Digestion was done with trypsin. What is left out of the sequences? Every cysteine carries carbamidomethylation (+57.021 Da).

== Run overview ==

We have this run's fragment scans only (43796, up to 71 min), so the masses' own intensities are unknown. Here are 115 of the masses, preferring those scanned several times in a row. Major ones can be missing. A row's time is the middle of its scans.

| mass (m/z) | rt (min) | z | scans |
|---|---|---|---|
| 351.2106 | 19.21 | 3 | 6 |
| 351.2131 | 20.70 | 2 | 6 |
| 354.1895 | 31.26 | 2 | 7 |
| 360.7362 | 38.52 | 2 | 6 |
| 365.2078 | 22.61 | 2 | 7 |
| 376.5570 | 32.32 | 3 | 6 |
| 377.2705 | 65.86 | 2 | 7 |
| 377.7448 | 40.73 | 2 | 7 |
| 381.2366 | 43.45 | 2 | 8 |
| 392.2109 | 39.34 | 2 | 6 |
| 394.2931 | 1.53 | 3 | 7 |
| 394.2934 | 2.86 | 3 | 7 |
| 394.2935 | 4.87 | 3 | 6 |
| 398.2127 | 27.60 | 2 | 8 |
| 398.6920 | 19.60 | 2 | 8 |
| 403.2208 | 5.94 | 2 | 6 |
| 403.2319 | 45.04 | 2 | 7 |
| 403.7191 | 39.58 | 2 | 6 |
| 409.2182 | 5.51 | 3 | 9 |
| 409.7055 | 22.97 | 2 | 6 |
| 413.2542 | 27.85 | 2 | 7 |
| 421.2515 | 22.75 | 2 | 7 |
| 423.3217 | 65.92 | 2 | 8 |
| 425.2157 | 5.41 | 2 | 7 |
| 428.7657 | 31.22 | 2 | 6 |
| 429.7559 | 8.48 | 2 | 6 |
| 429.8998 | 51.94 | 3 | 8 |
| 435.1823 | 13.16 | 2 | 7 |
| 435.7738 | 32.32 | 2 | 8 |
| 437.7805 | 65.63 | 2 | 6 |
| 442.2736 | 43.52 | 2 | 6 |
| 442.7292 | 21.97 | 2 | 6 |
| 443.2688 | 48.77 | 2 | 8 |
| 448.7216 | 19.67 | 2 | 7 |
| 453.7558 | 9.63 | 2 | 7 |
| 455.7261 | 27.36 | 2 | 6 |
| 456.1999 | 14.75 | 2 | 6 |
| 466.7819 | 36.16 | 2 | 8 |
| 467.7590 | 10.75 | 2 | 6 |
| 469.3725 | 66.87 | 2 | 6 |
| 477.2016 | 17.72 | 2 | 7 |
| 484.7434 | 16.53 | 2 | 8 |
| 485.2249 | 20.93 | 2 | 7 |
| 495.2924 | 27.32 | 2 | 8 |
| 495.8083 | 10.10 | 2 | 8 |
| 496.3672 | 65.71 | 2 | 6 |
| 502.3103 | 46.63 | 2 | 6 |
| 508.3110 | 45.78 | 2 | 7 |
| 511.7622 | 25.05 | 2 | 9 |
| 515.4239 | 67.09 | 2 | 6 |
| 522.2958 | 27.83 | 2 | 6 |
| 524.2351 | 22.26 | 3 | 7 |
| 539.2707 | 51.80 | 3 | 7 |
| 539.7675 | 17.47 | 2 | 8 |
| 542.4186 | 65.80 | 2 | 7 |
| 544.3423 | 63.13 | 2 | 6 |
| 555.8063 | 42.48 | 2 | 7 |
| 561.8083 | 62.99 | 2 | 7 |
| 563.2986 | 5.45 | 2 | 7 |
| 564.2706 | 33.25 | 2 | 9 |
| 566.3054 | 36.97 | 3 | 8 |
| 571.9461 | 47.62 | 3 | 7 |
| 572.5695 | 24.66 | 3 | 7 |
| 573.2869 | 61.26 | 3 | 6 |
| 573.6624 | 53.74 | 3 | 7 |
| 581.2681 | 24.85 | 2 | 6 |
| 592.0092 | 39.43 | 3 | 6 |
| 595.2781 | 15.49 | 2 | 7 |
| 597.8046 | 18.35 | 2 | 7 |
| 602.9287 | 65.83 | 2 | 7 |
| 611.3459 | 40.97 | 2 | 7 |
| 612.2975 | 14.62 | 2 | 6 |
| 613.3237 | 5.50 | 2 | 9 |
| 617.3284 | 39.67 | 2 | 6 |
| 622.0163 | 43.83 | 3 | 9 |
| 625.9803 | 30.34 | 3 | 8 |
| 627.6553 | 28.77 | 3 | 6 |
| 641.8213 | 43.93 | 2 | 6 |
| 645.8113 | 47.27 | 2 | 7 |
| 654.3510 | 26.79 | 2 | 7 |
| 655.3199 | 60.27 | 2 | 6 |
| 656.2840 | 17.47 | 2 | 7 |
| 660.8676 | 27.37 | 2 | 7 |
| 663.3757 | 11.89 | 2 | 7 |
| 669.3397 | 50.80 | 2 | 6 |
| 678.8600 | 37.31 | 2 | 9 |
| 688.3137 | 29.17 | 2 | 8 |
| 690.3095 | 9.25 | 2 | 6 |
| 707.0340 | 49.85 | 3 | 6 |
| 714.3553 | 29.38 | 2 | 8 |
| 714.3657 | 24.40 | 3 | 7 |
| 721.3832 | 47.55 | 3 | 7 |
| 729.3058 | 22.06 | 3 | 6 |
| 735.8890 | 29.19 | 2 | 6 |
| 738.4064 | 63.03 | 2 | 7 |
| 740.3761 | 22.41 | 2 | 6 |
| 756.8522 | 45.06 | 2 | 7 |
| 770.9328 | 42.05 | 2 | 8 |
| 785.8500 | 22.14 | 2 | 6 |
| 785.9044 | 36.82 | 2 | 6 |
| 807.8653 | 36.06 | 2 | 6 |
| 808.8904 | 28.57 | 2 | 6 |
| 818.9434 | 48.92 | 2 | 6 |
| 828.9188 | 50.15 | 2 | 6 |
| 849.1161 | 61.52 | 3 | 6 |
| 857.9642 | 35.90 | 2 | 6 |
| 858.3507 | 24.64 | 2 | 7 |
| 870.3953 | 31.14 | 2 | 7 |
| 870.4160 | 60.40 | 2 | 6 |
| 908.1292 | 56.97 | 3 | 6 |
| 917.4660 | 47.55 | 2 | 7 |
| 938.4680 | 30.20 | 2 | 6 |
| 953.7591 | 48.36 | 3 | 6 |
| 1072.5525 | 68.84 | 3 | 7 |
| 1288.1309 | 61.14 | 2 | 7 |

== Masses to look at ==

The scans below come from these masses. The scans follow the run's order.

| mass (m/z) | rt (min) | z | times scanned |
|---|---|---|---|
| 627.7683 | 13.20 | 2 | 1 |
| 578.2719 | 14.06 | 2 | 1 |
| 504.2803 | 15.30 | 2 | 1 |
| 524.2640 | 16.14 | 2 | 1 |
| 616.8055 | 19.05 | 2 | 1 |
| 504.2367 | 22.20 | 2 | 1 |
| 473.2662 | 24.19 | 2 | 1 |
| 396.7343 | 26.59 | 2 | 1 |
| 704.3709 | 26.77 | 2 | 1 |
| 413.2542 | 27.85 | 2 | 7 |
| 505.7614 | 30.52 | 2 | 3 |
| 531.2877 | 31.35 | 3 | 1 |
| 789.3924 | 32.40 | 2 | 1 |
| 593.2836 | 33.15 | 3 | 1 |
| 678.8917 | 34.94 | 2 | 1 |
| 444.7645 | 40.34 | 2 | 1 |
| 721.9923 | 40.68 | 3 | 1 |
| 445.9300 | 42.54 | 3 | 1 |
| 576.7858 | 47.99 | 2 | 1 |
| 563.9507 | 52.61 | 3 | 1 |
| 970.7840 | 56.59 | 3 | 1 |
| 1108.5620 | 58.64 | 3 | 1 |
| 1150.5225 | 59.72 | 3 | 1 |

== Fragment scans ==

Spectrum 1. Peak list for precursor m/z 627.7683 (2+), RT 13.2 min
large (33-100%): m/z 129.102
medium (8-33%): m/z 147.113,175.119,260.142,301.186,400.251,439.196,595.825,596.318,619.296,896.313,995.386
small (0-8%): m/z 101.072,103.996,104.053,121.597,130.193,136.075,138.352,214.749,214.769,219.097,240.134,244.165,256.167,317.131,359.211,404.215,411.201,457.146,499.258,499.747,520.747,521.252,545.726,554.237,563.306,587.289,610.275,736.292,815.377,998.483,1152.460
Marked peaks:
y2 +AE 219.10
y4 +GK 404.22
y8 896.31
y9 +V 995.39
b2 +MK 260.14
b3 +V 359.21
b6 +CGC 736.29
b10++ 554.24
b10-NH3++ 545.73
immonium M 104.05
Sequences that fit:
1. MKVCGCDGKAE: 99%

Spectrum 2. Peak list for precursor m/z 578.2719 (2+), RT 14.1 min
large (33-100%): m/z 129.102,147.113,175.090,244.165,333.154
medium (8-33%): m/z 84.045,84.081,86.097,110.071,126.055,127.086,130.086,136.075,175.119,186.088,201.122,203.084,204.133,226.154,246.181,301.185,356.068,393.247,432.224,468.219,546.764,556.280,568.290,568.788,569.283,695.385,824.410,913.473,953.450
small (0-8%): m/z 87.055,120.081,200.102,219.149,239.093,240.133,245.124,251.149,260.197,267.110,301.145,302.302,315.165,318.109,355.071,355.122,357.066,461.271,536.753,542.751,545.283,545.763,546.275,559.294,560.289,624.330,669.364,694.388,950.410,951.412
Marked peaks:
y1 +K 147.11
y2 +G 204.13
y4 +KE 461.27
y5 +Y 624.33
y7 +EA 824.41
y8 +E 953.45
y9++ +M 542.75
b2 +AM 203.08
y1-H2O 129.10
y1-NH3 130.09
y3-H2O 315.17
y8-H2O++ 468.22
a2 175.09
immonium E-H2O 84.05
immonium K-NH3 84.08
immonium Y 136.08
Sequences that fit:
1. AMEEAYKEGK: 99%

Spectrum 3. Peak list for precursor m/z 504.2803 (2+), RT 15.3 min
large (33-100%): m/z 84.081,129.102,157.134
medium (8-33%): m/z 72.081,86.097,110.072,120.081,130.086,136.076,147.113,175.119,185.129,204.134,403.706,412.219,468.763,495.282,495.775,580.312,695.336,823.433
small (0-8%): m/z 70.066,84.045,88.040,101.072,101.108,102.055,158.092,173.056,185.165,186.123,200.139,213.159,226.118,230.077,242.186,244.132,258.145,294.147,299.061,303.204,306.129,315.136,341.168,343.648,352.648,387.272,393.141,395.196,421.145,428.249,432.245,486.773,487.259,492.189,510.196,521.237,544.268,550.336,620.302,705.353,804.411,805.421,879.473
Marked peaks:
y1 +K 147.11
y2 +G 204.13
y3 +V 303.20
y6 +GGY 580.31
y7 +D 695.34
y8 +K 823.43
y8++ 412.22
y9++ +L 468.76
b2 +AL 185.13
b4 +KD 428.25
b7 +GGY 705.35
y1-H2O 129.10
y1-NH3 130.09
y2-H2O 186.12
y8-H2O 805.42
y8-NH3++ 403.71
a2 157.13
precursor-H2O++ 495.28
internal-DG 173.06
internal-DGG 230.08
internal-LK 242.19
internal-DGGY 393.14
immonium V 72.08
immonium K-NH3 84.08
immonium L/I 86.10
immonium D 88.04
immonium K 101.11
immonium Y 136.08
Sequences that fit:
1. ALKDGGYVGK: 99%

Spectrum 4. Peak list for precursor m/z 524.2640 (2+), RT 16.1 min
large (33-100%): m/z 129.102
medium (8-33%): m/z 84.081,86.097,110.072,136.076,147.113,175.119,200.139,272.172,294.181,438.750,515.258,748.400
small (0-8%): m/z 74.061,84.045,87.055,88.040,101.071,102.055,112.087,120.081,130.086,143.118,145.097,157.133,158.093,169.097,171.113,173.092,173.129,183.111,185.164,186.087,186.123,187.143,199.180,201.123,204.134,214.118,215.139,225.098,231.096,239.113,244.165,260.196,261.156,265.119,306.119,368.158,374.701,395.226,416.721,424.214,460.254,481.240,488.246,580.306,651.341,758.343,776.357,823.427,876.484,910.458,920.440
Marked peaks:
y1 +R 175.12
y2 +P 272.17
y8 910.46
b2 +HT 239.11
b3 +E 368.16
b7 776.36
y1-NH3 158.09
b7-H2O 758.34
precursor-H2O++ 515.26
internal-PVP 294.18
immonium T 74.06
immonium E-H2O 84.05
immonium D 88.04
immonium E 102.06
immonium H 110.07
immonium R-NH3 112.09
Sequences that fit:
1. HTEPVPDPR: 50%

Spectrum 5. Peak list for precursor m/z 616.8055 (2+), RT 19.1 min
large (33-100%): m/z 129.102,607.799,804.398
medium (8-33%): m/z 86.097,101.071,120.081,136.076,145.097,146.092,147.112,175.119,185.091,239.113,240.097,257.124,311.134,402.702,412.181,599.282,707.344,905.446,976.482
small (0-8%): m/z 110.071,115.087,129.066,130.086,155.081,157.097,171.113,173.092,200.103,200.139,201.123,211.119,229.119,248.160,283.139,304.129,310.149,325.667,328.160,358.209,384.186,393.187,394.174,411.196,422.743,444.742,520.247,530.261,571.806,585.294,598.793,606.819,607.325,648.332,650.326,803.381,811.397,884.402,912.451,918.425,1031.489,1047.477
Marked peaks:
y1 +R 175.12
y6 650.33
y6++ 325.67
y7 +G 707.34
y8 +P 804.40
y8++ 402.70
y9 +T 905.45
y10 +A 976.48
b2 +QQ 257.12
b3 +A 328.16
b2-H2O 239.11
b2-NH3 240.10
b3-H2O 310.15
b3-NH3 311.13
b4-H2O 411.20
b4-NH3 412.18
a1 101.07
precursor-H2O++ 607.80
internal-AT-CO 145.10
internal-PG 155.08
internal-AT 173.09
internal-QA 200.10
immonium Y 136.08
Sequences that fit:
1. QQATPGPAYSGR: 99%

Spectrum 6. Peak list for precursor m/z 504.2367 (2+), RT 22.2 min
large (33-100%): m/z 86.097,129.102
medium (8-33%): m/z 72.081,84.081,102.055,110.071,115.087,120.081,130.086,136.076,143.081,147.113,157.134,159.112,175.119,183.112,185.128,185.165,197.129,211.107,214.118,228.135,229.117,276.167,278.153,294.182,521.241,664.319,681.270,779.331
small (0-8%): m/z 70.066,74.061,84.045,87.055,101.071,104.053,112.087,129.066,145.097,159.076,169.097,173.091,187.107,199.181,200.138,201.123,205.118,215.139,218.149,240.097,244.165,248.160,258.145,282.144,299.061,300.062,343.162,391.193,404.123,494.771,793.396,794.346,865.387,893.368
Marked peaks:
y1 +K 147.11
y2 +M 278.15
y5 +GAD 521.24
y6 +C 681.27
y7 +I 794.35
y8 +A 865.39
b2 +AA 143.08
b3 +A 214.12
y1-H2O 129.10
y1-NH3 130.09
a2 115.09
internal-CGAD 404.12
immonium K-NH3 84.08
immonium L/I 86.10
immonium M 104.05
Sequences that fit:
1. AAAICGADMK: 99%

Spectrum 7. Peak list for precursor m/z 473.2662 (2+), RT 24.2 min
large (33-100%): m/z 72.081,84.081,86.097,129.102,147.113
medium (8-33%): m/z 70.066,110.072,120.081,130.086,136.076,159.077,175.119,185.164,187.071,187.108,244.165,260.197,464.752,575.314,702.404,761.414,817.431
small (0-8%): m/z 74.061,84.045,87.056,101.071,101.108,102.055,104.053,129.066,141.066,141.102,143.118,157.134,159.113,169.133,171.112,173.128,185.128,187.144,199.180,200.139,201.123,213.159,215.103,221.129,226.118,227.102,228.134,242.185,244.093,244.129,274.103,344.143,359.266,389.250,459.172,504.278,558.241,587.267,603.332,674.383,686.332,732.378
Marked peaks:
y1 +K 147.11
y2 +L 260.20
y3 +V 359.27
y5 +ED 603.33
y6 +V 702.40
y7 +D 817.43
b2 +KD 244.13
b5 +VED 587.27
b6 +V 686.33
y1-H2O 129.10
y1-NH3 130.09
y2-H2O 242.19
b2-H2O 226.12
b2-NH3 227.10
a1 101.11
precursor-NH3++ 464.75
internal-DVE 344.14
internal-DVED 459.17
immonium V 72.08
immonium E-H2O 84.05
immonium K-NH3 84.08
immonium L/I 86.10
immonium E 102.06
Sequences that fit:
1. KDVEDVLK: 99%

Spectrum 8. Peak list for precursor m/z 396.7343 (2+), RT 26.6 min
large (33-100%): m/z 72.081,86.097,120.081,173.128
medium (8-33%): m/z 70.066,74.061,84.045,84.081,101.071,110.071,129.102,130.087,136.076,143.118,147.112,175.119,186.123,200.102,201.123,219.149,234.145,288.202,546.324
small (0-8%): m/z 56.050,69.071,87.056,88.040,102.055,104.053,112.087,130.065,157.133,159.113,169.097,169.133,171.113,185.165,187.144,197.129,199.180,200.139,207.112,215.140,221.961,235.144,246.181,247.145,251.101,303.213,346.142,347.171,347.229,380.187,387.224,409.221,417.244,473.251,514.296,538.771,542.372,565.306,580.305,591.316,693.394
Marked peaks:
y1 +K 147.11
y2 +S 234.15
y3 +L 347.23
y5 +AQ 546.32
y6 +F 693.39
b2 +VF 247.15
y1-H2O 129.10
y1-NH3 130.09
a2 219.15
internal-LS-CO 173.13
internal-AQ 200.10
internal-LS 201.12
internal-FAQ 347.17
immonium V 72.08
immonium Q-NH3 84.05
immonium K-NH3 84.08
immonium L/I 86.10
immonium Q 101.07
immonium F 120.08
Sequences that fit:
1. VFAQLSK: 60%

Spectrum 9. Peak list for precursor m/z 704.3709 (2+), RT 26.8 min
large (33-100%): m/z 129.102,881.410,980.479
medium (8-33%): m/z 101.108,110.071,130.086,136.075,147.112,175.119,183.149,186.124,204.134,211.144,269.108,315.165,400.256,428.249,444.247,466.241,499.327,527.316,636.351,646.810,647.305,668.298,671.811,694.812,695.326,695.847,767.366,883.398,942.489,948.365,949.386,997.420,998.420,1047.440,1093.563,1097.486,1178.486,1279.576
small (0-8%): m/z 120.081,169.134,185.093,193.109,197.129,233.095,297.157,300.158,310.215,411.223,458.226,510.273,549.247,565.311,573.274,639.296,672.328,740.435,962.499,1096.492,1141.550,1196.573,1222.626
Marked peaks:
y1 +R 175.12
y4 +GYA 466.24
y6 +SD 668.30
y7 +V 767.37
y8 +N 881.41
y9 +V 980.48
y10 +I 1093.56
b2 +KG 186.12
b3 +E 315.17
b4 +I 428.25
b5 +V 527.32
b7 +NV 740.44
b9 +SD 942.49
b3-H2O 297.16
b4-NH3 411.22
b11-NH3++ 573.27
a1 101.11
a4 400.26
a5 499.33
precursor-NH3++ 695.85
internal-GEI 300.16
immonium Y 136.08
Sequences that fit:
1. KGEIVNVSDGYAR: 90%

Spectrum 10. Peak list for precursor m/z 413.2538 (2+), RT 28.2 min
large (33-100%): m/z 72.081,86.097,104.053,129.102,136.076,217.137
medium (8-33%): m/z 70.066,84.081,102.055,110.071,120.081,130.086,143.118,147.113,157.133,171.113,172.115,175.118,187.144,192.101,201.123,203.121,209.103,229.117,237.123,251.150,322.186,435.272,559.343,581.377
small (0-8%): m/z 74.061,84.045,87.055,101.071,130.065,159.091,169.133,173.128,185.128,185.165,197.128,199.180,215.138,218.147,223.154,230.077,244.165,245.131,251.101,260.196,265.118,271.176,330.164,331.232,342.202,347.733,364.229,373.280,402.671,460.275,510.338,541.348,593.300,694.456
Marked peaks:
y1 +K 147.11
y2 +L 260.20
y3 +L 373.28
y4 +H 510.34
y5 +A 581.38
y6 +L 694.46
y6++ 347.73
b2 +ML 245.13
y1-H2O 129.10
y1-NH3 130.09
a2 217.14
internal-LAH 322.19
internal-LAHL 435.27
immonium K-NH3 84.08
immonium L/I 86.10
immonium M 104.05
immonium H 110.07
Sequences that fit:
1. MLAHLLK: 99%

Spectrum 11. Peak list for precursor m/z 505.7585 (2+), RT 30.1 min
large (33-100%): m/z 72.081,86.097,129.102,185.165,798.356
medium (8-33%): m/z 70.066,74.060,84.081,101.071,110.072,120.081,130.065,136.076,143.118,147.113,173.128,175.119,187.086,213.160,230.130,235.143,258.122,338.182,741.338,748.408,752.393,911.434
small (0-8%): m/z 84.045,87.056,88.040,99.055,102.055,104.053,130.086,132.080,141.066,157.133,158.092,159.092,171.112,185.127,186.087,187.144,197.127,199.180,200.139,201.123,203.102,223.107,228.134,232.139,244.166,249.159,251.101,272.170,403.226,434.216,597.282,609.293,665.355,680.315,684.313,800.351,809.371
Marked peaks:
y1 +R 175.12
y2 +G 232.14
y4 +AM 434.22
y5 +Y 597.28
y6 +S 684.31
y7 +G 741.34
y8 +G 798.36
y9 +L 911.43
b2 +VL 213.16
y1-NH3 158.09
a2 185.17
internal-LG-CO 143.12
internal-LG 171.11
internal-SY-CO 223.11
internal-LGG 228.13
internal-SY 251.10
immonium V 72.08
immonium L/I 86.10
immonium M 104.05
immonium Y 136.08
Sequences that fit:
1. VLGGSYAMGR: 99%

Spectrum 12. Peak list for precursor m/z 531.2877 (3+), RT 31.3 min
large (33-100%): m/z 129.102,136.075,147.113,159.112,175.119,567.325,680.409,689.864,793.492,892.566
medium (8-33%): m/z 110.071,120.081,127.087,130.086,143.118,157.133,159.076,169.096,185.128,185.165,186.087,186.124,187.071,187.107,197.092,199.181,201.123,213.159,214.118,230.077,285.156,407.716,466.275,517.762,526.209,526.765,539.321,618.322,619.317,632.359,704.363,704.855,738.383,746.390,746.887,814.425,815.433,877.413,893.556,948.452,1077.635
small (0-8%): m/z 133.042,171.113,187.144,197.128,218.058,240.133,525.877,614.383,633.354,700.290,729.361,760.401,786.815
Marked peaks:
y1 +R 175.12
y3 +YK 466.28
y4 +T 567.33
y5 +L 680.41
y6 +I 793.49
y7 +V 892.57
y9 +GQ 1077.64
y9++ 539.32
y11++ +GE 632.36
y12++ +D 689.86
y13++ +N 746.89
b2 +VN 214.12
b7 700.29
y13-NH3++ 738.38
b2-NH3 197.09
a2 186.12
internal-GE-CO 159.08
internal-VI-CO 185.17
internal-GQ 186.09
internal-GE 187.07
internal-VI 213.16
internal-ND 230.08
internal-GQV 285.16
immonium Y 136.08
Sequences that fit:
1. VNDGEGQVILTYKR: 80%
2. VNDGEGQVLLTYKR: 20%
Leucine and isoleucine cannot be told apart here.

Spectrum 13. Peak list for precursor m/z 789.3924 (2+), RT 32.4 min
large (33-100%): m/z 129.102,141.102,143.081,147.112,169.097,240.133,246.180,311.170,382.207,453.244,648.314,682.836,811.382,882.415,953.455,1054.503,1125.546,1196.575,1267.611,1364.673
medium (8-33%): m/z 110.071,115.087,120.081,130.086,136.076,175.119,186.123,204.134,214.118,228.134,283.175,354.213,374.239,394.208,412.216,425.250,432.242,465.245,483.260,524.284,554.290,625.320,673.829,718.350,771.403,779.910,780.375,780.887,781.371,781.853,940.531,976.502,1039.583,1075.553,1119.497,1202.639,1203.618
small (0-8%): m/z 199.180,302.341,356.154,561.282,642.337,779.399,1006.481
Marked peaks:
y1 +K 147.11
y2 +V 246.18
y4 +AD 432.24
y5 +E 561.28
y6 +S 648.31
y7 +Y 811.38
y8 +A 882.42
y9 +A 953.46
y10 +T 1054.50
y11 +A 1125.55
y12 +A 1196.58
y13 +A 1267.61
y14 +P 1364.67
y14++ 682.84
y15++ +A 718.35
b2 +AA 143.08
b3 +A 214.12
b4 +P 311.17
b5 +A 382.21
b6 +A 453.24
b7 +A 524.28
y1-H2O 129.10
y1-NH3 130.09
y14-H2O++ 673.83
a2 115.09
a3 186.12
a4 283.18
a5 354.21
a6 425.25
precursor-NH3++ 780.89
internal-AP-CO 141.10
internal-AP 169.10
internal-AAP 240.13
internal-PAAAT 412.22
immonium Y 136.08
Sequences that fit:
1. AAAPAAATAAYSEADVK: 99%

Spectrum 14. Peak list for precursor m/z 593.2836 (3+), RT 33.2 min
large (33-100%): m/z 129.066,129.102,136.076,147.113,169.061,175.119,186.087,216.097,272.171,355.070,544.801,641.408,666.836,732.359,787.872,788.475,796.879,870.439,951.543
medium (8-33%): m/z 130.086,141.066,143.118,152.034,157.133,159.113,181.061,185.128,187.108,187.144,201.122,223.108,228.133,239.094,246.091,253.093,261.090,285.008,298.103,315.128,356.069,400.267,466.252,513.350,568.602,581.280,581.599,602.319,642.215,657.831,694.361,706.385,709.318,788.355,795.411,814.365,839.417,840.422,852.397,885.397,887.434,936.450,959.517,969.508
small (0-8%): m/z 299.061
Marked peaks:
y1 +R 175.12
y2 +P 272.17
y3 +K 400.27
y4 +L 513.35
y6 +GA 641.41
y7 +F 788.48
y8 +Y 951.54
y9++ +H 544.80
y10++ +D 602.32
y11++ +E 666.84
y12++ +M 732.36
y13++ +E 796.88
b2 +GQ 186.09
b3 +E 315.13
y11-H2O++ 657.83
y13-H2O++ 787.87
y14-NH3++ 852.40
b2-NH3 169.06
b3-NH3 298.10
internal-GA 129.07
internal-AL-CO 157.13
internal-AL 185.13
internal-DH 253.09
internal-EM 261.09
immonium Y 136.08
Sequences that fit:
1. GQEMEDHYFGALKPR: 99%

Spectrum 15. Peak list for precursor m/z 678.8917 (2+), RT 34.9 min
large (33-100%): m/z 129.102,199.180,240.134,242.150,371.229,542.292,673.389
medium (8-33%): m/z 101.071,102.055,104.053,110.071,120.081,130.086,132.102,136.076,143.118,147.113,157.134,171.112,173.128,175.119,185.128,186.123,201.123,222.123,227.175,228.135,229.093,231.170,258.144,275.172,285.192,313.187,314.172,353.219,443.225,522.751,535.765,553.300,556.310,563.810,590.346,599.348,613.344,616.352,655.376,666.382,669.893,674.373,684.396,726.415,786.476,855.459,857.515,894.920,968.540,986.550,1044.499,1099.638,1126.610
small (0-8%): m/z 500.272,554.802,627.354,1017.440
Marked peaks:
y1 +I 132.10
y2 +V 231.17
y7 673.39
y8 +L 786.48
y9 +A 857.52
y10 +E 986.55
y11 +I 1099.64
b2 +EK 258.14
b3 +I 371.23
b4 +E 500.27
b6 +AL 684.40
b11 1126.61
b11++ 563.81
b12++ +V 613.34
y7-H2O 655.38
y10-H2O 968.54
b2-H2O 240.13
b3-H2O 353.22
b5-H2O 553.30
b6-H2O 666.38
b11-H2O++ 554.80
a1 102.06
precursor-H2O++ 669.89
internal-LG-CO 143.12
internal-AL-CO 157.13
internal-LG 171.11
internal-AL 185.13
internal-GK 186.12
internal-LGG 228.14
internal-ALG 242.15
internal-IEA 314.17
Sequences that fit:
1. EKIEALGGKAEVI: 99%

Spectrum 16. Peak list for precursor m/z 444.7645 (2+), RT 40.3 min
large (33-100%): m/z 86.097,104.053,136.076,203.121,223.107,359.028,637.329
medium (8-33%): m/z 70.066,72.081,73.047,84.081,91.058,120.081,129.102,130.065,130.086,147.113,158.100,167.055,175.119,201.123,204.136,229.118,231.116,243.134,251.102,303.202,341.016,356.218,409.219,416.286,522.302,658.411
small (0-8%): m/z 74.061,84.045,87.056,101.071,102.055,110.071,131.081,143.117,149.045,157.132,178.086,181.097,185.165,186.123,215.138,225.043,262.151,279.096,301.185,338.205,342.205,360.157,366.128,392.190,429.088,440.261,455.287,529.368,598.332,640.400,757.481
Marked peaks:
y1 +K 147.11
y2 +G 204.14
y3 +V 303.20
y4 +I 416.29
y5 +L 529.37
y6 +E 658.41
y7 +V 757.48
b2 +MV 231.12
b3 +E 360.16
y1-H2O 129.10
y1-NH3 130.09
y2-H2O 186.12
y6-H2O 640.40
a2 203.12
internal-VE-CO 201.12
internal-EL-CO 215.14
internal-VE 229.12
internal-EL 243.13
internal-ELI-H2O 338.21
internal-ELI 356.22
internal-VELI 455.29
immonium V 72.08
immonium E-H2O 84.05
immonium K-NH3 84.08
immonium L/I 86.10
immonium E 102.06
immonium M 104.05
Sequences that fit:
1. MVELIVGK: 99%

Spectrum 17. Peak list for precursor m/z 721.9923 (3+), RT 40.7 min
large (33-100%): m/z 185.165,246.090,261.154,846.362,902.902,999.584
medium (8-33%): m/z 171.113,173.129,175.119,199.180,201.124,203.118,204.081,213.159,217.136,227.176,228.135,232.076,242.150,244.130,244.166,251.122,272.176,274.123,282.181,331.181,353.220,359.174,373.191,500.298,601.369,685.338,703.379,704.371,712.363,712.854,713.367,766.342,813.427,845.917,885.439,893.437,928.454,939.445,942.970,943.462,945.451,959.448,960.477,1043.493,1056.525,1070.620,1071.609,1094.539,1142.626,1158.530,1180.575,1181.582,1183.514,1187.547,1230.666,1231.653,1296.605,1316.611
Marked peaks:
y2 +NK 261.15
y5 +YNF 685.34
y6 +K 813.43
y7 +D 928.45
y8 +Q 1056.53
y9 +M 1187.55
y10 +E 1316.61
y12++ +SQ 766.34
y13++ +C 846.36
y14++ +L 902.90
y15++ +I 959.45
b3 +GGM 246.09
b4 +I 359.17
y2-NH3 244.13
a4 331.18
Sequences that fit:
1. GGMILCSQEMQDKYNFNK picked at isotope +1: 99%

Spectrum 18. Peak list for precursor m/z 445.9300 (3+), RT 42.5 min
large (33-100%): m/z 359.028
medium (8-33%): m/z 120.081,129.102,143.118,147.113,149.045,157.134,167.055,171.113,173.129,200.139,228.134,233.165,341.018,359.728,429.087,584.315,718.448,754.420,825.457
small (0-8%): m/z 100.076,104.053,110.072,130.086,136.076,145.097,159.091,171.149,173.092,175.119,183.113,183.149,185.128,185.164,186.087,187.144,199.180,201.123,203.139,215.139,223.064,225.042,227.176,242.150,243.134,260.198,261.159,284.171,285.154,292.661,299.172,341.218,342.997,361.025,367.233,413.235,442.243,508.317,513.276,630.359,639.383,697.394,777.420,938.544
Marked peaks:
y1 +K 147.11
y2 +H 284.17
y4 +SA 442.24
y5 +A 513.28
y6 +A 584.32
y6++ 292.66
y7 +I 697.39
y8 +G 754.42
y9 +A 825.46
y9++ 413.24
y10 +L 938.54
b2 +VA 171.11
b3 +N 285.15
b7 639.38
y1-H2O 129.10
y1-NH3 130.09
a2 143.12
internal-LAG 242.15
internal-ANI 299.17
internal-NIL 341.22
immonium H 110.07
Sequences that fit:
1. VANILAGIAASAHK: 99%

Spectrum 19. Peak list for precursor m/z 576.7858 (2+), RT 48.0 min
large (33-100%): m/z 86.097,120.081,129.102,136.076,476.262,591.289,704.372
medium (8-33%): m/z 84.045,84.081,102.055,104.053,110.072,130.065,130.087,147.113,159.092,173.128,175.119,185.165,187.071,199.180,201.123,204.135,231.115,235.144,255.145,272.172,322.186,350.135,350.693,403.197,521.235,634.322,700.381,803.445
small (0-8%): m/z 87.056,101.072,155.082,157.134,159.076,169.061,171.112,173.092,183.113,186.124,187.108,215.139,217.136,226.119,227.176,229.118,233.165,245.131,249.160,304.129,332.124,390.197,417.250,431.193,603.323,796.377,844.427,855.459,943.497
Marked peaks:
y1 +R 175.12
y2 +P 272.17
y4 +GF 476.26
y5 +D 591.29
y6 +L 704.37
y7 +V 803.45
b2 +EG 187.07
b3 +Y 350.14
y2-NH3 255.15
b2-H2O 169.06
b3-H2O 332.12
b4-H2O 431.19
a1 102.06
a2 159.08
internal-LD-CO 201.12
internal-LD 229.12
immonium E-H2O 84.05
immonium L/I 86.10
immonium F 120.08
immonium Y 136.08
Sequences that fit:
1. EGYVLDGFPR: 99%

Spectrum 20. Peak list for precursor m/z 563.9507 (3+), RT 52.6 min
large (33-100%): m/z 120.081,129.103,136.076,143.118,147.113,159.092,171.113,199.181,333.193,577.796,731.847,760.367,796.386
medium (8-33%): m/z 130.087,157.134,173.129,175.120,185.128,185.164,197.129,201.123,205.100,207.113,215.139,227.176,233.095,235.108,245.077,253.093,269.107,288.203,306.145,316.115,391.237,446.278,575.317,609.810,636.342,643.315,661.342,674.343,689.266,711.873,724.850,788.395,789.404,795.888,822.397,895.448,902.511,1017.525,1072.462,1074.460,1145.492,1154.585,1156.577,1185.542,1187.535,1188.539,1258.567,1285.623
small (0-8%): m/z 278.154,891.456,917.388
Marked peaks:
y1 +K 147.11
y2 +W 333.19
y3 +L 446.28
y4 +E 575.32
y6 +DV 789.40
y7 +L 902.51
y8 +D 1017.53
y9 +H 1154.59
y9++ 577.80
y10 +M 1285.62
y10++ 643.32
y11++ +Y 724.85
y12++ +A 760.37
y13++ +A 795.89
b2 +VA 171.11
y1-H2O 129.10
y1-NH3 130.09
a2 143.12
internal-AY-CO 207.11
internal-AY 235.11
internal-HD 253.09
internal-MH 269.11
internal-AAY 306.15
immonium Y 136.08
immonium W 159.09
y13++ iso1 796.39
Sequences that fit:
1. VAAYMHDLDVELWK: 99%

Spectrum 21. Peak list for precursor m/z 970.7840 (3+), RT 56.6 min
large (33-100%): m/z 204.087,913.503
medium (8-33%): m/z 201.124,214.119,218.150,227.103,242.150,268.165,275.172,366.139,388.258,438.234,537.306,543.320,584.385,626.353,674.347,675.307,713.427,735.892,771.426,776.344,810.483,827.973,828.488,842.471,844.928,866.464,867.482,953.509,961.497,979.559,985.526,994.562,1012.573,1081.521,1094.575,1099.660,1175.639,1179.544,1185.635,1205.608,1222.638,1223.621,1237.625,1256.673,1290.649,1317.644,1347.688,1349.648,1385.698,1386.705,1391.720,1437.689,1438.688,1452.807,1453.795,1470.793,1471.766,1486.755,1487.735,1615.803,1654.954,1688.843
Marked peaks: no assignments
Sequences that fit: no reliable match

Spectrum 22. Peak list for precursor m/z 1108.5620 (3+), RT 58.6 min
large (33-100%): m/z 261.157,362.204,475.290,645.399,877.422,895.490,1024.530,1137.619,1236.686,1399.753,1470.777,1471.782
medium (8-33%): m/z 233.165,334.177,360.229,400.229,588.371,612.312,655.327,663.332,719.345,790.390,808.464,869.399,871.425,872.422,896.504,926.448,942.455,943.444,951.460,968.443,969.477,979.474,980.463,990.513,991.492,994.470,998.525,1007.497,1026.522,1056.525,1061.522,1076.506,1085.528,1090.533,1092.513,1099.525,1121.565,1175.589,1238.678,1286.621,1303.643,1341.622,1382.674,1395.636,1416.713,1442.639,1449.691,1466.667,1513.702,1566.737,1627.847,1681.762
Marked peaks:
y2 +NK 261.16
y3 +T 362.20
y4 +I 475.29
y5 +L 588.37
y6 +G 645.40
y7 +Y 808.46
y8 +S 895.49
y9 +E 1024.53
y10 +I 1137.62
y11 +V 1236.69
y12 +Y 1399.75
y13 +A 1470.78
b9 980.46
b13 1395.64
b14 +A 1466.67
b17++ +VDG 869.40
b21++ 1092.51
y9-NH3 1007.50
b10-H2O 1090.53
internal-AYV 334.18
y13 iso1 1471.78
Sequences that fit:
1. GLTSDTYELKDGDAVDGIAYVIESYGLITNK picked at isotope +3: 99%

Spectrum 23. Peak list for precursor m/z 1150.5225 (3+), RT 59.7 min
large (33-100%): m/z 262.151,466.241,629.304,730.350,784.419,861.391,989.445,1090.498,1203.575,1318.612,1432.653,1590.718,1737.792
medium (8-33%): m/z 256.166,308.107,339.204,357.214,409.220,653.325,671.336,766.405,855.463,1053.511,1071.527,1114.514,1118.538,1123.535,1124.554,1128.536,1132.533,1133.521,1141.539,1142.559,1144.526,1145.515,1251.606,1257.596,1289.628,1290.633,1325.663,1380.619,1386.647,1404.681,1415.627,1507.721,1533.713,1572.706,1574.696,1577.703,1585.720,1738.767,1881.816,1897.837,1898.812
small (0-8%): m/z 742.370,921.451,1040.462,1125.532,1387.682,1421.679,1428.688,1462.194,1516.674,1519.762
Marked peaks:
y2 +SR 262.15
y3 +F 409.22
y4 +G 466.24
y15++ 861.39
y16 +C 1881.82
b3 +AAL 256.17
b4 +T 357.21
b4-H2O 339.20
Sequences that fit:
1. AALTADEIATEADFFCFGTNDLTQMTFGFSR picked at isotope +2: 75%

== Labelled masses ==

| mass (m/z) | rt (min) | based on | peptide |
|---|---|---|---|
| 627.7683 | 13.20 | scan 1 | MKVCGCDGKAE |
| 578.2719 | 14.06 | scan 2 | AMEEAYKEGK |
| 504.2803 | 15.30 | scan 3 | ALKDGGYVGK |
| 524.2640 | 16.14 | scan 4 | HTEPVPDPR (uncertain) |
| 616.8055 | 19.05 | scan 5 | QQATPGPAYSGR |
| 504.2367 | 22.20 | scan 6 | AAAICGADMK |
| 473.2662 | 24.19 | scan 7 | KDVEDVLK |
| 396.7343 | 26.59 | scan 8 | VFAQLSK (uncertain) |
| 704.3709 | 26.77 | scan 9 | KGEIVNVSDGYAR |
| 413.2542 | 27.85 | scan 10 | MLAHLLK |
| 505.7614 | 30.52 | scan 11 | VLGGSYAMGR |
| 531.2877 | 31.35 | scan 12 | VNDGEGQVILTYKR (I or L uncertain) |
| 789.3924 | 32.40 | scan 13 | AAAPAAATAAYSEADVK |
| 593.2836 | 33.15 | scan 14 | GQEMEDHYFGALKPR |
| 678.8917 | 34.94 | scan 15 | EKIEALGGKAEVI |
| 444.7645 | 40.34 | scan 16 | MVELIVGK |
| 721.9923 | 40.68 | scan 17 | GGMILCSQEMQDKYNFNK picked at isotope +1 |
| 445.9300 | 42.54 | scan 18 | VANILAGIAASAHK |
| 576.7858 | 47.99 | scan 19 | EGYVLDGFPR |
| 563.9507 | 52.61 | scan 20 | VAAYMHDLDVELWK |
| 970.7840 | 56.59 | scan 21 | unassigned |
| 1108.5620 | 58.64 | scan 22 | GLTSDTYELKDGDAVDGIAYVIESYGLITNK picked at isotope +3 |
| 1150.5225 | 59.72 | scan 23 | AALTADEIATEADFFCFGTNDLTQMTFGFSR picked at isotope +2 (uncertain) |